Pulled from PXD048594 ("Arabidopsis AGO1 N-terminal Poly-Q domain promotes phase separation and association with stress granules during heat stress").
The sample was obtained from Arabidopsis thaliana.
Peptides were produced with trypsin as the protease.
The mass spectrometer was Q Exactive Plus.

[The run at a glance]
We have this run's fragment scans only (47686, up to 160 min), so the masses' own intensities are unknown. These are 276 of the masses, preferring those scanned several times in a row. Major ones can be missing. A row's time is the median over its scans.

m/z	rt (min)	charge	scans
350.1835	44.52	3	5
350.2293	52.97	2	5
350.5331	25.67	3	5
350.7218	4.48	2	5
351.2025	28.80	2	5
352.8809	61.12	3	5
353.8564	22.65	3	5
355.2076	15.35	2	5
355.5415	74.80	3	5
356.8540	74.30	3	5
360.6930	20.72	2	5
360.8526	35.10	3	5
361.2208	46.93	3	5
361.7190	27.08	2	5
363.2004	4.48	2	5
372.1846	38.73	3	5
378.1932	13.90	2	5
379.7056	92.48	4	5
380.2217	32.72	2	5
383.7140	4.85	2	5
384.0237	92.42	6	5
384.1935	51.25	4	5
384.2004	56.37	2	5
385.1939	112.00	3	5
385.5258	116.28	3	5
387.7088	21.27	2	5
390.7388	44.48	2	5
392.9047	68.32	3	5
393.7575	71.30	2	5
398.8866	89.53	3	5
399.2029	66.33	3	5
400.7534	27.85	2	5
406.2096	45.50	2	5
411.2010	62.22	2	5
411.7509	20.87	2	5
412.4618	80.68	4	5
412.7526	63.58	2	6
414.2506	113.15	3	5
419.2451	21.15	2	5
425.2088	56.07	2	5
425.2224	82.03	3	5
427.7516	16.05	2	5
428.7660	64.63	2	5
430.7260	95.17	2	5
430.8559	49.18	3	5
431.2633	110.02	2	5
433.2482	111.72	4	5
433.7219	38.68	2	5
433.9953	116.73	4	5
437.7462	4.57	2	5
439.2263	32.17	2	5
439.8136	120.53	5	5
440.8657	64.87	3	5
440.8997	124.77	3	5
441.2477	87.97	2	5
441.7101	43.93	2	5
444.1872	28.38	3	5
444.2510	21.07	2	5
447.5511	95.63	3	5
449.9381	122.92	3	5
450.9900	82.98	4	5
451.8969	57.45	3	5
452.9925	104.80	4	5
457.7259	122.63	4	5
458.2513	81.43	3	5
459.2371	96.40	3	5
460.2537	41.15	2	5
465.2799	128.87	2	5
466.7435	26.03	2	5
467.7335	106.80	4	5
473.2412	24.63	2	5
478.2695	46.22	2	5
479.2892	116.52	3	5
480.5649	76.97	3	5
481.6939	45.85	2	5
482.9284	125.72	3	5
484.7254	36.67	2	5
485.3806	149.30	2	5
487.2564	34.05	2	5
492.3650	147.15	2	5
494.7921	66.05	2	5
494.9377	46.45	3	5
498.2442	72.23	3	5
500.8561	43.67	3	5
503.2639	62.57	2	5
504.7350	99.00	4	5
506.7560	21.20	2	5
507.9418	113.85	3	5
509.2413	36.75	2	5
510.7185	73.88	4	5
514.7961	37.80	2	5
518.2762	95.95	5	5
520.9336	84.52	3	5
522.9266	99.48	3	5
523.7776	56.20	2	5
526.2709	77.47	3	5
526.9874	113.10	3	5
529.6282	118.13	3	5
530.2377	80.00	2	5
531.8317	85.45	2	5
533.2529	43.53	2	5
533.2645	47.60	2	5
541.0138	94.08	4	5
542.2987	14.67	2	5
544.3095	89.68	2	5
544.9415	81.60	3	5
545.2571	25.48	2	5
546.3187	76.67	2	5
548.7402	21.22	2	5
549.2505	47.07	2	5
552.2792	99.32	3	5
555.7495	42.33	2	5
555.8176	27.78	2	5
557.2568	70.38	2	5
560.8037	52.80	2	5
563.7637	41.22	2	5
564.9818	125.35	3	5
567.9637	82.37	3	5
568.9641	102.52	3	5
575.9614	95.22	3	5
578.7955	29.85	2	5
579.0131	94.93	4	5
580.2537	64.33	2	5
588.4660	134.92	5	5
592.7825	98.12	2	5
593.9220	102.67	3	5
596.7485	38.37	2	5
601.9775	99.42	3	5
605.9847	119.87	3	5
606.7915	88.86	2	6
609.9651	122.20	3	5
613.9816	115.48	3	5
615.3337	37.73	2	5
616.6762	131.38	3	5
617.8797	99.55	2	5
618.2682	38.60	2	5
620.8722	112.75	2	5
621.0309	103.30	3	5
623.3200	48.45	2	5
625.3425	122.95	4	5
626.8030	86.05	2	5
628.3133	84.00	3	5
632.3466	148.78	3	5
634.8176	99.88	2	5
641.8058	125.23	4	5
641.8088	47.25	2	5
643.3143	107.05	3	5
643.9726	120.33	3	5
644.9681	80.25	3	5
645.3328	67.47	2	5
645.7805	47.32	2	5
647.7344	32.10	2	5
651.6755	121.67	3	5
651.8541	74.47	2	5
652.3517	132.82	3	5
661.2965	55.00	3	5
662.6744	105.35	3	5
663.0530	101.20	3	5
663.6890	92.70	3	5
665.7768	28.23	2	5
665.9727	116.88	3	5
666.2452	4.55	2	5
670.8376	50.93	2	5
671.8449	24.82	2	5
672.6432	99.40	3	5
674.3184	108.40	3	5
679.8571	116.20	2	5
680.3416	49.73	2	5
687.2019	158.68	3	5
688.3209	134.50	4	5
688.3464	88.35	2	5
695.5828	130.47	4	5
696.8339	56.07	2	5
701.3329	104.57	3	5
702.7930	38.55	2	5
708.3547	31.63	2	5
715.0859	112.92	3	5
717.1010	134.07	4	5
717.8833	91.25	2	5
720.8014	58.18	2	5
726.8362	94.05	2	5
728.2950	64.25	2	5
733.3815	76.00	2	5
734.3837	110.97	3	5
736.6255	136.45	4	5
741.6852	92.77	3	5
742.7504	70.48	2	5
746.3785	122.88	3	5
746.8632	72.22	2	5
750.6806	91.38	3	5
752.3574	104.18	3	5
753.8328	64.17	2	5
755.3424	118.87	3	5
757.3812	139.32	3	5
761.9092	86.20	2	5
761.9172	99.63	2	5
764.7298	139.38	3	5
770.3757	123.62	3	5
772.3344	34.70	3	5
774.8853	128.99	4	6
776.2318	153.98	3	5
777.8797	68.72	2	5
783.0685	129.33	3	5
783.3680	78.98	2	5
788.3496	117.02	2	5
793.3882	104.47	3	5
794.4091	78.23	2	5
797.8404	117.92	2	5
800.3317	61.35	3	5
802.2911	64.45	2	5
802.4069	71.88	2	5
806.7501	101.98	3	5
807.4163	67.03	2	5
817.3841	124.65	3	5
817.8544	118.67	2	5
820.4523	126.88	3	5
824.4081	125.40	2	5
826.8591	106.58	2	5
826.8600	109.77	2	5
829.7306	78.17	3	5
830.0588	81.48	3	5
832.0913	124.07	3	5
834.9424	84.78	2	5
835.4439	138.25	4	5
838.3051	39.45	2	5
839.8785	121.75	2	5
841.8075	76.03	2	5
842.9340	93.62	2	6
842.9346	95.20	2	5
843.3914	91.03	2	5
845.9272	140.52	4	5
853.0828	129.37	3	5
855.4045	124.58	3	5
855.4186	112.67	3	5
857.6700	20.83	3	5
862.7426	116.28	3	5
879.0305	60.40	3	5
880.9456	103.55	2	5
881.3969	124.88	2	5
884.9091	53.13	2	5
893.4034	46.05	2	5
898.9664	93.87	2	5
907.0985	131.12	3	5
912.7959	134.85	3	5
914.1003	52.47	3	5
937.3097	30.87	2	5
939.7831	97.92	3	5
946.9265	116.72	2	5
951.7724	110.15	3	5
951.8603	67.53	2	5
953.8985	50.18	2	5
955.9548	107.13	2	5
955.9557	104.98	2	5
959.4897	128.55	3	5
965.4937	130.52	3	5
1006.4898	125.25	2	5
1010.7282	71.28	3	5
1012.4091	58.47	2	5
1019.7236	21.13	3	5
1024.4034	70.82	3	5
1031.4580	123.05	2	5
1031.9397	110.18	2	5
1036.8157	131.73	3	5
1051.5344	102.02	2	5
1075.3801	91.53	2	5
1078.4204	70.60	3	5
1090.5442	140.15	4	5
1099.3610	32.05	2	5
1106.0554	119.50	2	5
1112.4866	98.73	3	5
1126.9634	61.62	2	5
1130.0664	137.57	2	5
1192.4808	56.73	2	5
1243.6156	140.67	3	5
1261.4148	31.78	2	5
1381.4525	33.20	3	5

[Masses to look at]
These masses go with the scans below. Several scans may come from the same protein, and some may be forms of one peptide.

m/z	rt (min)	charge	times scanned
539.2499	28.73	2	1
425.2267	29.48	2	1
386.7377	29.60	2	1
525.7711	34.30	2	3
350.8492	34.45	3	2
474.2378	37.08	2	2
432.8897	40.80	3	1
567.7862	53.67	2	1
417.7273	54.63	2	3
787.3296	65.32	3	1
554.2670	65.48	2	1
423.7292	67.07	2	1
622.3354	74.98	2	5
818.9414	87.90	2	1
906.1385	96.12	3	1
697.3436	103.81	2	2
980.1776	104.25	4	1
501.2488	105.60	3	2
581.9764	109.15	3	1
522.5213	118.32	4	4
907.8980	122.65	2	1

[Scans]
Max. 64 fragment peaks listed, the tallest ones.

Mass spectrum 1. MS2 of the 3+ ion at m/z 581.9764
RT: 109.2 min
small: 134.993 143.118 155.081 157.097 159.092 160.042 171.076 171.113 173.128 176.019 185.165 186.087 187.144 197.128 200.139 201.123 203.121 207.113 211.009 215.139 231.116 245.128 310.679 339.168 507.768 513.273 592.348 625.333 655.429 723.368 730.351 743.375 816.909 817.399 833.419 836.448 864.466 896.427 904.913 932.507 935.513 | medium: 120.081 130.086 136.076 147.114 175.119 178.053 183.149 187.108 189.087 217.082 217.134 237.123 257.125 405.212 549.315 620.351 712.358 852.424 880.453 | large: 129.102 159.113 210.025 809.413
Proposed sequence: HILANAPFAPSSVTYR
P(correct): 90%
Labelled peaks:
120.081 imm F
136.076 imm Y
175.119 y(1)
257.125 int ANA
310.679 b(6)^2
405.212 y(7)^2
549.315 b(5)
620.351 b(6)
625.333 y(5)
712.358 y(6)
809.413 y(7)
864.466 b(8)
880.453 y(8)
935.513 b(9)

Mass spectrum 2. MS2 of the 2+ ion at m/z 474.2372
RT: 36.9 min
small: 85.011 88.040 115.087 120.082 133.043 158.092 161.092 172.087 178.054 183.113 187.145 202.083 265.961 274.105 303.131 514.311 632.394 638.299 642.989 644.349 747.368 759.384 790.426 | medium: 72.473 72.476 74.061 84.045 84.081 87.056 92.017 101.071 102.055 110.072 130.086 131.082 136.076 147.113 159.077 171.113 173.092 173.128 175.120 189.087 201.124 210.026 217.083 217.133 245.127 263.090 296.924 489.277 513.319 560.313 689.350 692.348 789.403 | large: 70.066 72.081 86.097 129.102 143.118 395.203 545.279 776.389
Proposed sequence: SAPFGQQGR
P(correct): 65%
Labelled peaks:
70.066 imm P
84.045 imm Q-NH3
101.071 imm Q
120.082 imm F
131.082 a(2)
158.092 y(1)-NH3
159.077 b(2)
175.120 y(1)
395.203 y(7)^2
545.279 y(5)
692.348 y(6)
789.403 y(7)

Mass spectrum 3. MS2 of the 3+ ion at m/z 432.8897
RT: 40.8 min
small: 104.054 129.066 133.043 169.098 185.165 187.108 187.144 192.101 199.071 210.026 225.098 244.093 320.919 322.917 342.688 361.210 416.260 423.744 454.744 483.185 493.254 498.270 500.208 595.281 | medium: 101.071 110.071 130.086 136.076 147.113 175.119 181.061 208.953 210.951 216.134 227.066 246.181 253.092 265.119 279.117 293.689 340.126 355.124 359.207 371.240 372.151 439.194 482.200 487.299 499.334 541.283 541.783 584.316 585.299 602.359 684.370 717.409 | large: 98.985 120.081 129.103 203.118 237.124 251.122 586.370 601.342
Proposed sequence: QDQQLVSHDVK
P(correct): 99%
Labelled peaks:
101.071 a(1)
110.071 imm H
129.103 y(1)-H2O
130.086 y(1)-NH3
147.113 y(1)
227.066 b(2)-NH3
244.093 b(2)
246.181 y(2)
340.126 int SHD
342.688 y(6)^2
355.124 b(3)-NH3
361.210 y(3)
372.151 b(3)
439.194 int VSHD
454.744 y(8)-NH3^2
482.200 b(4)-H2O
483.185 b(4)-NH3
498.270 y(4)
500.208 b(4)
585.299 y(5)
595.281 b(5)-H2O
684.370 y(6)

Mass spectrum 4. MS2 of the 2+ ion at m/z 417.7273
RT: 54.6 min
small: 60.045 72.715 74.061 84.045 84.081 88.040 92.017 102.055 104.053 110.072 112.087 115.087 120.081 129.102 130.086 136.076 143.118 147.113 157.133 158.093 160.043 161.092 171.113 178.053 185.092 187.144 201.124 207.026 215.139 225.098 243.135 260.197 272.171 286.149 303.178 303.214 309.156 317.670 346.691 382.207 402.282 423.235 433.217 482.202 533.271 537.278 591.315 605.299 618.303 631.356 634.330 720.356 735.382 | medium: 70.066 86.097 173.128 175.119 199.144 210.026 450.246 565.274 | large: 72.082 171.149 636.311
Proposed sequence: VVADFGAR
P(correct): 99%
Labelled peaks:
72.082 imm V
88.040 imm D
112.087 imm R-NH3
120.081 imm F
143.118 int VA-CO
158.093 y(1)-NH3
171.113 int VA
171.149 a(2)
175.119 y(1)
199.144 b(2)
286.149 y(3)-NH3
303.178 y(3)
433.217 y(4)-NH3
450.246 y(4)
565.274 y(5)
618.303 y(6)-H2O
636.311 y(6)
735.382 y(7)

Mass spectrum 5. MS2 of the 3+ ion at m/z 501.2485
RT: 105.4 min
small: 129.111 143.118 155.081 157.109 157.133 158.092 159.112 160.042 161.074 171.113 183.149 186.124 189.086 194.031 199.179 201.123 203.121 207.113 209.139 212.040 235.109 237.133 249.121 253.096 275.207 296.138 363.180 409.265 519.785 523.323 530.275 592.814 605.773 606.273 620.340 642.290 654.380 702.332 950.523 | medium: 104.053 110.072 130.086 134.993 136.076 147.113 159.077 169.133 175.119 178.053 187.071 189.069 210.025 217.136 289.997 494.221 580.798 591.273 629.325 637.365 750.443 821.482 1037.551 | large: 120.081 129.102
Proposed sequence: MGEFSEAINTFKK
P(correct): 99%
Labelled peaks:
104.053 imm M
120.081 imm F
129.102 y(1)-H2O
130.086 y(1)-NH3
147.113 y(1)
161.074 a(2)
189.069 b(2)
275.207 y(2)
523.323 y(4)
592.814 y(10)^2
620.340 y(5)-NH3
637.365 y(5)
750.443 y(6)
821.482 y(7)
950.523 y(8)
1037.551 y(9)

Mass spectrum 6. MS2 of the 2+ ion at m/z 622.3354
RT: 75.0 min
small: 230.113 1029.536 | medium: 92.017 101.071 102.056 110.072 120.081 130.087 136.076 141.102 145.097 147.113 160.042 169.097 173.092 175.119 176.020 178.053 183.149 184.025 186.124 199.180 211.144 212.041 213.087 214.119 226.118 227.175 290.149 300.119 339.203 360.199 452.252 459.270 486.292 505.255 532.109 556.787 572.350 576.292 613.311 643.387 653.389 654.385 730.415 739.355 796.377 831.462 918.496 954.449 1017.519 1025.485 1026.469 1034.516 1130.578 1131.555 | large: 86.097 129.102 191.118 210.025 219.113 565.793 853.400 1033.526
Proposed sequence: LPDSTSALVGQR
P(correct): 99%
Labelled peaks:
86.097 imm L/I
101.071 imm Q
175.119 y(1)
183.149 a(2)
211.144 b(2)
300.119 int PDS
360.199 y(3)
459.270 y(4)
556.787 y(11)-H2O^2
565.793 y(11)^2
572.350 y(5)
643.387 y(6)
730.415 y(7)
831.462 y(8)
918.496 y(9)
1033.526 y(10)
1130.578 y(11)

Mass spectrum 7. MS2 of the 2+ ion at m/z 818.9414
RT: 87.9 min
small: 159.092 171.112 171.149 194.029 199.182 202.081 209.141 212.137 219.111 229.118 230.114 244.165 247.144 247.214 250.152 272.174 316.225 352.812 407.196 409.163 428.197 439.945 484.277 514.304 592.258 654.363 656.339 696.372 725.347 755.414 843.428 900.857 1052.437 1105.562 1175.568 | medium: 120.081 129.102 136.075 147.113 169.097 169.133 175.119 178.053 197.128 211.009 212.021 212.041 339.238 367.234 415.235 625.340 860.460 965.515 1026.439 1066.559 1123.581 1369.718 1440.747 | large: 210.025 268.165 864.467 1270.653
Proposed sequence: VPAVFGTTPAAPQQPR
P(correct): 99%
Labelled peaks:
120.081 imm F
169.097 int PA
169.133 a(2)
171.112 int AV
175.119 y(1)
197.128 b(2)
247.144 int VF
250.152 b(3)-H2O
268.165 b(3)
272.174 y(2)
339.238 a(4)
367.234 b(4)
415.235 int PAVF
514.304 b(5)
625.340 y(5)
654.363 b(7)-H2O
696.372 y(6)
755.414 b(8)-H2O
864.467 y(8)
965.515 y(9)
1066.559 y(10)
1123.581 y(11)
1270.653 y(12)
1369.718 y(13)
1440.747 y(14)

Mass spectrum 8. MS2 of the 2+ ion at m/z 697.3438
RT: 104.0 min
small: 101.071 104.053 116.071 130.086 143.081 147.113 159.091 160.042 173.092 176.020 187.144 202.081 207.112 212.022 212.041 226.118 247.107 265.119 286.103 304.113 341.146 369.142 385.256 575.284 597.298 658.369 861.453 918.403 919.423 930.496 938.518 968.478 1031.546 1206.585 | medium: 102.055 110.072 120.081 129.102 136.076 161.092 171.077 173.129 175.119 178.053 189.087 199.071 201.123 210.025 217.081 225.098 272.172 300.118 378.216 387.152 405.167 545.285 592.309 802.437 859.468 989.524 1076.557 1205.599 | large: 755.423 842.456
Proposed sequence: TSESFSPIC[Carbamidomethyl]LPR
P(correct): 99%
Labelled peaks:
102.055 imm E
120.081 imm F
161.092 a(2)
171.077 b(2)-H2O
175.119 y(1)
189.087 b(2)
199.071 int SE-H2O
217.081 int SE
272.172 y(2)
286.103 int SES-H2O
300.118 b(3)-H2O
304.113 int SES
378.216 y(6)^2
385.256 y(3)
387.152 b(4)-H2O
545.285 y(4)
658.369 y(5)
755.423 y(6)
842.456 y(7)
989.524 y(8)
1076.557 y(9)
1205.599 y(10)

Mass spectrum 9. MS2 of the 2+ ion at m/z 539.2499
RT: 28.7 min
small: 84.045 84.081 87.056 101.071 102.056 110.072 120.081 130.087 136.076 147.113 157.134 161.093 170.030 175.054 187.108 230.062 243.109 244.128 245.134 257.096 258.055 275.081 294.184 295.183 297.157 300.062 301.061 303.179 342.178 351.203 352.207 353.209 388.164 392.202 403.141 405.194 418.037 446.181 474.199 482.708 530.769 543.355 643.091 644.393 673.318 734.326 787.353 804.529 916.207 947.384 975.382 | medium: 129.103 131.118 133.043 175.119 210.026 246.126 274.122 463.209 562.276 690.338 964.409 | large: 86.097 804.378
Proposed sequence: IC[Carbamidomethyl]NQVC[Carbamidomethyl]QR
P(correct): 99%
Labelled peaks:
84.045 imm Q-NH3
86.097 imm L/I
87.056 imm N
101.071 imm Q
133.043 imm C(cam)
175.119 y(1)
243.109 int NQ
246.126 a(2)
274.122 b(2)
275.081 int C[Carbamidomethyl]N
303.179 y(2)
342.178 int NQV
388.164 b(3)
403.141 int C[Carbamidomethyl]NQ
446.181 y(3)-NH3
463.209 y(3)
474.199 y(7)-NH3^2
482.708 y(7)^2
562.276 y(4)
690.338 y(5)
787.353 y(6)-NH3
804.378 y(6)
947.384 y(7)-NH3
964.409 y(7)

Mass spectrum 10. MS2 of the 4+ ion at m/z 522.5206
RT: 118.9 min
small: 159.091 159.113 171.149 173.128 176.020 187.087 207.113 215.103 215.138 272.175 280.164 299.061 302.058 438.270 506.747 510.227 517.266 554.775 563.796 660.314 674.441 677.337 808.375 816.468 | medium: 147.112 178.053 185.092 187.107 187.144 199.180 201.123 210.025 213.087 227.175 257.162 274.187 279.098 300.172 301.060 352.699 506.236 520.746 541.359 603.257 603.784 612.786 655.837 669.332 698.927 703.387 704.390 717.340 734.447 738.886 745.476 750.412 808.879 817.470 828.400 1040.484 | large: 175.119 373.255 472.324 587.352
Proposed sequence: MGEREPKPDPSIYDVVVR
P(correct): 99%
Labelled peaks:
173.128 int SI-CO
175.119 y(1)
185.092 int PS
187.107 int DV-CO
201.123 int SI
213.087 int PD
215.103 int DV
257.162 y(2)-NH3
274.187 y(2)
279.098 int YD
373.255 y(3)
472.324 y(4)
520.746 b(9)^2
587.352 y(5)
603.257 b(5)
603.784 b(11)-H2O^2
612.786 b(11)^2
669.332 b(12)^2
750.412 y(6)
808.375 b(14)^2
828.400 b(7)
1040.484 b(9)

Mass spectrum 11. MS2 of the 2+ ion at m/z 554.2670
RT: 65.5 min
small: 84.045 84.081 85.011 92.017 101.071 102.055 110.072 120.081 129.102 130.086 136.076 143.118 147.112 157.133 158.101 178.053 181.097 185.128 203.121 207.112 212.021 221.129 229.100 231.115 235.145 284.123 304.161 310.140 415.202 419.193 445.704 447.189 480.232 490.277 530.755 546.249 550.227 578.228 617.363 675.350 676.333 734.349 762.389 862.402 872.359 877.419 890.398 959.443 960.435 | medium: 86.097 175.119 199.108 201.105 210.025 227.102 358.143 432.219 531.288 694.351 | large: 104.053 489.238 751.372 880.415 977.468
Proposed sequence: MVDSNAPFAR
P(correct): 99%
Labelled peaks:
104.053 imm M
120.081 imm F
175.119 y(1)
203.121 a(2)
231.115 b(2)
480.232 y(9)-NH3^2
490.277 y(4)
675.350 y(6)
762.389 y(7)
877.419 y(8)
959.443 y(9)-NH3

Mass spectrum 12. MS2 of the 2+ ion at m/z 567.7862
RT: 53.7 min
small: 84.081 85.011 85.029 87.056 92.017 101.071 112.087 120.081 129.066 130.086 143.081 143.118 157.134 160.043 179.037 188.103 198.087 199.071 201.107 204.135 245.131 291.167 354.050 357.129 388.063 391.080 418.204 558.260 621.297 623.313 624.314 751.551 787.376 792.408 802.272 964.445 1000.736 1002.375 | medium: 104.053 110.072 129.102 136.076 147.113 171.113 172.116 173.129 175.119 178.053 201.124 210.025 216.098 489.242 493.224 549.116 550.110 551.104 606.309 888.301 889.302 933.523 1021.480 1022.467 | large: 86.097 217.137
Proposed sequence: IGGDSVISDSGK
P(correct): 99%
Labelled peaks:
84.081 imm K-NH3
86.097 imm L/I
129.102 y(1)-H2O
130.086 y(1)-NH3
143.118 a(2)
147.113 y(1)
171.113 b(2)
204.135 y(2)
291.167 y(3)
493.224 y(5)
606.309 y(6)
792.408 y(8)
1021.480 y(11)

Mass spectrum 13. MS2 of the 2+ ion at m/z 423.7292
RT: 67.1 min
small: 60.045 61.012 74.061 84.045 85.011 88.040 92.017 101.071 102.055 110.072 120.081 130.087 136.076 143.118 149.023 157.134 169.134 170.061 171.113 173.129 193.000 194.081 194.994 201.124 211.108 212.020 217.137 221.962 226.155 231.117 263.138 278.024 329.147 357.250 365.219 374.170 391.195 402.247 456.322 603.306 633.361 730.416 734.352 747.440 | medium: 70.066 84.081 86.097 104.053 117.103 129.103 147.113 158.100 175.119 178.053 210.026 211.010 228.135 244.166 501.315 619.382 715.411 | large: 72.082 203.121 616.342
Proposed sequence: MVDVNLR
P(correct): 99%
Labelled peaks:
72.082 imm V
86.097 imm L/I
88.040 imm D
104.053 imm M
175.119 y(1)
203.121 a(2)
228.135 int NL
231.117 b(2)
329.147 int DVN
402.247 y(3)
501.315 y(4)
616.342 y(5)
715.411 y(6)

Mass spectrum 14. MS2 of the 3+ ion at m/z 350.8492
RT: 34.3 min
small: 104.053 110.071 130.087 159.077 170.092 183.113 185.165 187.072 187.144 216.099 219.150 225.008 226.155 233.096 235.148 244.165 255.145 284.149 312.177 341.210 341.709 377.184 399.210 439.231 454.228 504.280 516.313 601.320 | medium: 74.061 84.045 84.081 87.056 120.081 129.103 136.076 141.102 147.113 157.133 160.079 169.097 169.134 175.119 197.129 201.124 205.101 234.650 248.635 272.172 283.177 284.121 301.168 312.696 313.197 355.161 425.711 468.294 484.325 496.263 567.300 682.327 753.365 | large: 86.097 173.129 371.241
Proposed sequence: SLPADAPSHR
P(correct): 99%
Labelled peaks:
86.097 imm L/I
110.071 imm H
173.129 a(2)
175.119 y(1)
183.113 b(2)-H2O
201.124 b(2)
248.635 y(4)^2
312.177 y(2)
355.161 int PADA
377.184 y(7)^2
399.210 y(3)
425.711 y(8)^2
496.263 y(4)
567.300 y(5)
682.327 y(6)
753.365 y(7)

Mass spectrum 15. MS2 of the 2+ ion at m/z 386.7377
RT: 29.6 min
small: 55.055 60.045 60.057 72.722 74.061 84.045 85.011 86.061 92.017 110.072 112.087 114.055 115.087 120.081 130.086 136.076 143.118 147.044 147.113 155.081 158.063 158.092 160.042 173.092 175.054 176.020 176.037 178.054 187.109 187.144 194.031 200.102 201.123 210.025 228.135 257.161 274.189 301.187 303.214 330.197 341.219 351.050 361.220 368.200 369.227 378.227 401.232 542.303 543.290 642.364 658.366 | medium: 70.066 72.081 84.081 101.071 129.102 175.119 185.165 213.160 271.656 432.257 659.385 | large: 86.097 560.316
Proposed sequence: IVQASVR
P(correct): 99%
Labelled peaks:
60.045 imm S
72.081 imm V
84.045 imm Q-NH3
86.097 imm L/I
101.071 imm Q
112.087 imm R-NH3
158.092 y(1)-NH3
175.119 y(1)
185.165 a(2)
187.109 int SV
200.102 int QA
213.160 b(2)
228.135 int VQ
257.161 y(2)-NH3
271.656 y(5)-H2O^2
274.189 y(2)
330.197 y(6)^2
341.219 b(3)
361.220 y(3)
378.227 precursor-NH3^2
432.257 y(4)
542.303 y(5)-H2O
543.290 y(5)-NH3
560.316 y(5)
642.364 y(6)-NH3
659.385 y(6)

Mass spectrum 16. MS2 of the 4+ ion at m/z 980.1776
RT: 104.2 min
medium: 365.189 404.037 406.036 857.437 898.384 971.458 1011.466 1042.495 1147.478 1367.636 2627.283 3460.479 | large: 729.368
Proposed sequence: ANN[Deamidated]GQNPSWSNTSDNQQQQSWSNQTAGQQPPSWSR at M+1
P(correct): 25%
Not ruled out: ANNGQN[Deamidated]PSWSNTSDNQQQQSWSNQTAGQQPPSWSR at M+1 - 5%; ANNGQNPSWSNTSDNQQQQSWSN[Deamidated]QTAGQQPPSWSR at M+1 - 5%; AN[Deamidated]NGQNPSWSNTSDNQQQQSWSNQTAGQQPPSWSR at M+1 - 5%
Labelled peaks, assuming the first:
365.189 y(6)^2
729.368 y(6)
857.437 y(7)
1042.495 y(9)

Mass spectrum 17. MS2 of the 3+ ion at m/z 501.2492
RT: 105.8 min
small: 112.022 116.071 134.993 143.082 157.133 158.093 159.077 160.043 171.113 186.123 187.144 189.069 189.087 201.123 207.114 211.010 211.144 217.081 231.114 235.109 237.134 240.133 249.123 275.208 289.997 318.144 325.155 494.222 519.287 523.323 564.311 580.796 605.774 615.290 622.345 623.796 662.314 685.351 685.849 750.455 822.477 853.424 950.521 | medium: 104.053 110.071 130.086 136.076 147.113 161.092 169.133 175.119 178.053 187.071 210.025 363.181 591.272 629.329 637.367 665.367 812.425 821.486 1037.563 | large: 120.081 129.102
Same precursor as scan 5 and at about the same time. Recurring here: scan 5's y(1), y(2), y(4), y(5), y(6), y(7), y(8) and y(9).
Proposed sequence: MGEFSEAINTFKK
P(correct): 99%
Labelled peaks:
104.053 imm M
120.081 imm F
129.102 y(1)-H2O
130.086 y(1)-NH3
147.113 y(1)
189.069 b(2)
275.208 y(2)
519.287 y(9)^2
523.323 y(4)
637.367 y(5)
685.849 y(12)^2
750.455 y(6)
821.486 y(7)
950.521 y(8)
1037.563 y(9)

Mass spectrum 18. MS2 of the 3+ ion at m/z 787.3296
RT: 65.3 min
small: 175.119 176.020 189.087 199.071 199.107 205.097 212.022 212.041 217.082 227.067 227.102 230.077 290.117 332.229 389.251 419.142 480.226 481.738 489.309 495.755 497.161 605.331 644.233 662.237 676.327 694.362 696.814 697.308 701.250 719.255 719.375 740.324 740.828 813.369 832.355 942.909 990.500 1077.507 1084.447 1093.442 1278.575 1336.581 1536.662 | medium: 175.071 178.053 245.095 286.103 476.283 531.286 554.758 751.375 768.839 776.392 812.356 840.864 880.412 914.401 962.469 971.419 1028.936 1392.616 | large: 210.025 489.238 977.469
Proposed sequence: SSEDGGFGSGSGGGGSDWGNESGGKK
P(correct): 99%
Labelled peaks:
175.071 b(2)
230.077 int DGG
286.103 b(3)-H2O
332.229 y(3)
389.251 y(4)
419.142 b(4)
476.283 y(5)
481.738 y(9)^2
605.331 y(6)
662.237 b(7)-H2O
696.814 y(15)^2
719.375 y(7)
740.324 y(16)^2
740.828 y(16)^2+i
768.839 y(17)^2
776.392 y(8)
812.356 y(18)^2
832.355 y(19)-NH3^2
840.864 y(19)^2
914.401 y(20)^2
942.909 y(21)^2
962.469 y(9)
971.419 y(22)^2
1028.936 y(23)^2
1077.507 y(10)
1084.447 y(24)-H2O^2
1278.575 y(13)
1392.616 y(15)
1536.662 y(17)

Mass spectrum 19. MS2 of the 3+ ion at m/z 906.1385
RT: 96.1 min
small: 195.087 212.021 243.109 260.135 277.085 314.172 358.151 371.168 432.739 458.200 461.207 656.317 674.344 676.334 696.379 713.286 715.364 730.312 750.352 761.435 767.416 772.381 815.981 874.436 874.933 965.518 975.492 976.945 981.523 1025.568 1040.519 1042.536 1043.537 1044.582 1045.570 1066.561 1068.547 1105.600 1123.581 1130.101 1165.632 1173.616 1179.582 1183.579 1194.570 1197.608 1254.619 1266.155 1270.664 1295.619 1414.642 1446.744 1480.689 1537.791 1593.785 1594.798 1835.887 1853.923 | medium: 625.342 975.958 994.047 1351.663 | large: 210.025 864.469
Relative to scan 7, this peptide measures about 1079.53 Da heavier. Recurring here: scan 7's y(5), y(6), y(8), y(9), y(10), y(11) and y(12). Moved by the same mass: that scan's b(4) to 1446.744 (b(15) here).
Proposed sequence: NAGQSGNTPPRVPAVFGTTPAAPQQPR
P(correct): 99%
Labelled peaks:
243.109 b(3)
371.168 b(4)
432.739 y(8)^2
458.200 b(5)
625.342 y(5)
674.344 b(14)^2
696.379 y(6)
713.286 b(8)-NH3
715.364 b(15)-NH3^2
730.312 b(8)
767.416 y(7)
864.469 y(8)
965.518 y(9)
975.492 b(20)^2
994.047 y(19)^2
1044.582 y(20)^2
1066.561 y(10)
1123.581 y(11)
1130.101 y(22)^2
1173.616 y(23)^2
1179.582 b(12)
1266.155 y(25)^2
1270.664 y(12)
1446.744 b(15)
1537.791 y(15)
1835.887 b(19)-NH3

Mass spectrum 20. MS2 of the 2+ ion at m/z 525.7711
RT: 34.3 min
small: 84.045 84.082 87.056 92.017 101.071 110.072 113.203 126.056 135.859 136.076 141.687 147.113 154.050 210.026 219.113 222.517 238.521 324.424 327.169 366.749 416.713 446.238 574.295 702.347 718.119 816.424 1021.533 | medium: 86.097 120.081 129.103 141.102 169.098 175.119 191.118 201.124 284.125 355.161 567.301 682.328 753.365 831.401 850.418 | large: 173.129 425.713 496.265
Same neutral mass as scan 14, in a different charge state and at about the same time. Shared peaks include scan 14's b(2), y(1), y(4), y(5), y(6), y(7) and y(8)^2.
Proposed sequence: SLPADAPSHR
P(correct): 99%
Labelled peaks:
86.097 imm L/I
110.072 imm H
141.102 int PA-CO
169.098 int PA
173.129 a(2)
175.119 y(1)
201.124 b(2)
284.125 int PAD
355.161 int PADA
425.713 y(8)^2
496.265 y(4)
567.301 y(5)
682.328 y(6)
753.365 y(7)
850.418 y(8)

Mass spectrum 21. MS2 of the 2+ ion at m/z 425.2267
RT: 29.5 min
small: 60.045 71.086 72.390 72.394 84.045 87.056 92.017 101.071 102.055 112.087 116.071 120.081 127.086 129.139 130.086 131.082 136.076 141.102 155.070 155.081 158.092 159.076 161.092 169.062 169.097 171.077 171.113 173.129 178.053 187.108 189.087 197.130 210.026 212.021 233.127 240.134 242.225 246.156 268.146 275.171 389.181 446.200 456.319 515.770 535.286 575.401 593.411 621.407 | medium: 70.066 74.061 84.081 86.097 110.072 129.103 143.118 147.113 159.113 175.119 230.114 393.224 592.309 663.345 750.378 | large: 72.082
Proposed sequence: VSAGPYQK
P(correct): 99%
Labelled peaks:
60.045 imm S
70.066 imm P
72.082 imm V
84.045 imm Q-NH3
84.081 imm K-NH3
101.071 imm Q
127.086 int GP-CO
129.103 y(1)-H2O
130.086 y(1)-NH3
131.082 int SA-CO
136.076 imm Y
147.113 y(1)
155.081 int GP
159.076 int SA
159.113 a(2)
169.097 b(2)-H2O
187.108 b(2)
240.134 b(3)-H2O
268.146 y(4)^2
275.171 y(2)
389.181 int PYQ
446.200 int GPYQ
535.286 y(4)
592.309 y(5)
663.345 y(6)
750.378 y(7)

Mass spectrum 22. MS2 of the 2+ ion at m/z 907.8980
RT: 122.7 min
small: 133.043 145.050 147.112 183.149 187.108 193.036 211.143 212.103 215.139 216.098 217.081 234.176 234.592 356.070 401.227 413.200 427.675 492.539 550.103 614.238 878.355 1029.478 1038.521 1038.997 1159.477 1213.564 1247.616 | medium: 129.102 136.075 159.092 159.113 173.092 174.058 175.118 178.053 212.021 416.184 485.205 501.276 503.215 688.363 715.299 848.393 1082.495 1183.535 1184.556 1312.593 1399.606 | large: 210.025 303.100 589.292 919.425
Proposed sequence: [Acetyl]-MELSETYAC[Carbamidomethyl]VPSTER
P(correct): 99%
Labelled peaks:
133.043 imm C(cam)
136.075 imm Y
174.058 b(1)
175.118 y(1)
217.081 int SE
303.100 b(2)
416.184 b(3)
485.205 b(4)-H2O
503.215 b(4)
589.292 y(5)
614.238 b(5)-H2O
688.363 y(6)
715.299 b(6)-H2O
848.393 y(7)
878.355 b(7)-H2O
919.425 y(8)
1082.495 y(9)
1183.535 y(10)
1312.593 y(11)
1399.606 y(12)

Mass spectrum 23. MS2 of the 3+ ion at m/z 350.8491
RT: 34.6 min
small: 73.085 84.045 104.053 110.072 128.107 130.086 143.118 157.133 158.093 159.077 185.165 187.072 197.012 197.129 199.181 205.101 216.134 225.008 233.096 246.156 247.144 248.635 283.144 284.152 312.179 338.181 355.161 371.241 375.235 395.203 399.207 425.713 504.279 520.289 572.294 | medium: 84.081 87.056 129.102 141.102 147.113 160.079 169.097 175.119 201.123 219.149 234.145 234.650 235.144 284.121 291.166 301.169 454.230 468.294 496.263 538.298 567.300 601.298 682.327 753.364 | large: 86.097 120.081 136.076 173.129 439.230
Same precursor as scan 14 and at about the same time. The peaks in common include that scan's y(2), y(3), y(4), y(4)^2, y(5), y(6), y(7) and y(8)^2.
Proposed sequence: SLPADAPSHR
P(correct): 99%
Labelled peaks:
86.097 imm L/I
110.072 imm H
158.093 y(1)-NH3
173.129 a(2)
175.119 y(1)
201.123 b(2)
248.635 y(4)^2
284.152 y(5)^2
312.179 y(2)
355.161 int PADA
399.207 y(3)
425.713 y(8)^2
496.263 y(4)
567.300 y(5)
682.327 y(6)
753.364 y(7)

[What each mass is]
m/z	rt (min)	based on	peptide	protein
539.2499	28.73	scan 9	IC[Carbamidomethyl]NQVC[Carbamidomethyl]QR	MON1
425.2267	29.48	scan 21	VSAGPYQK	SPT6
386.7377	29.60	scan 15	IVQASVR	SPT6
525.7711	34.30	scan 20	SLPADAPSHR	GRP23
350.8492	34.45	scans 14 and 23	SLPADAPSHR	GRP23
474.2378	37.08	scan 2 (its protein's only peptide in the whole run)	SAPFGQQGR (uncertain)	ASIL2, if the peptide is right (rests on one peptide)
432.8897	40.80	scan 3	QDQQLVSHDVK	60S ribosomal export protein NMD3 (A0A7G2EB84)
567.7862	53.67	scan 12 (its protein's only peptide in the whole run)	IGGDSVISDSGK	FKFBP (rests on one peptide)
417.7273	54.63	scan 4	VVADFGAR	GRP23
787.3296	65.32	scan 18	SSEDGGFGSGSGGGGSDWGNESGGKK	SPT6
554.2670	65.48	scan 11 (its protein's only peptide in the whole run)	MVDSNAPFAR	GLCAT14B (rests on one peptide)
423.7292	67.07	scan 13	MVDVNLR	GRP23
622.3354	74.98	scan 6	LPDSTSALVGQR	GRP23
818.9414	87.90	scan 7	VPAVFGTTPAAPQQPR	GRP23
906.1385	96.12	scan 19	NAGQSGNTPPRVPAVFGTTPAAPQQPR	GRP23
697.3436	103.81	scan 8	TSESFSPIC[Carbamidomethyl]LPR	MON1
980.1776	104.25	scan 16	ANN[Deamidated]GQNPSWSNTSDNQQQQSWSNQTAGQQPPSWSR at M+1 (only a guess)	GRP23, if the peptide is right
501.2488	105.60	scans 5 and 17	MGEFSEAINTFKK	GRP23
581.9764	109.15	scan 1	HILANAPFAPSSVTYR	GRP23
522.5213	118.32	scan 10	MGEREPKPDPSIYDVVVR	GRP23
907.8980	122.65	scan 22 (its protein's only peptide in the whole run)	[Acetyl]-MELSETYAC[Carbamidomethyl]VPSTER	AIP1-2 (rests on one peptide)

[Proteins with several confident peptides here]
- Scans 1, 4, 5, 6, 7, 10, 13, 14, 17, 19, 20 and 23: 9 peptides of Pentatricopeptide repeat-containing protein At1g10270 (GRP23, Q9SY69). These scans cover residues 134-145, 241-256, 410-422, 466-475, 497-511, 532-549 and 608-634 of its 913 residues. Scan 16 may belong here too.
- Scans 8 and 9: 2 peptides of Vacuolar fusion protein MON1 homolog (MON1, Q9SKN1). These scans cover residues 384-395 and 582-589 of its 607 residues.
- Scans 15, 18 and 21: 3 peptides of Transcription elongation factor SPT6 homolog (SPT6, A8MS85). These scans cover residues 696-703, 1105-1111 and 1584-1609 of its 1647 residues.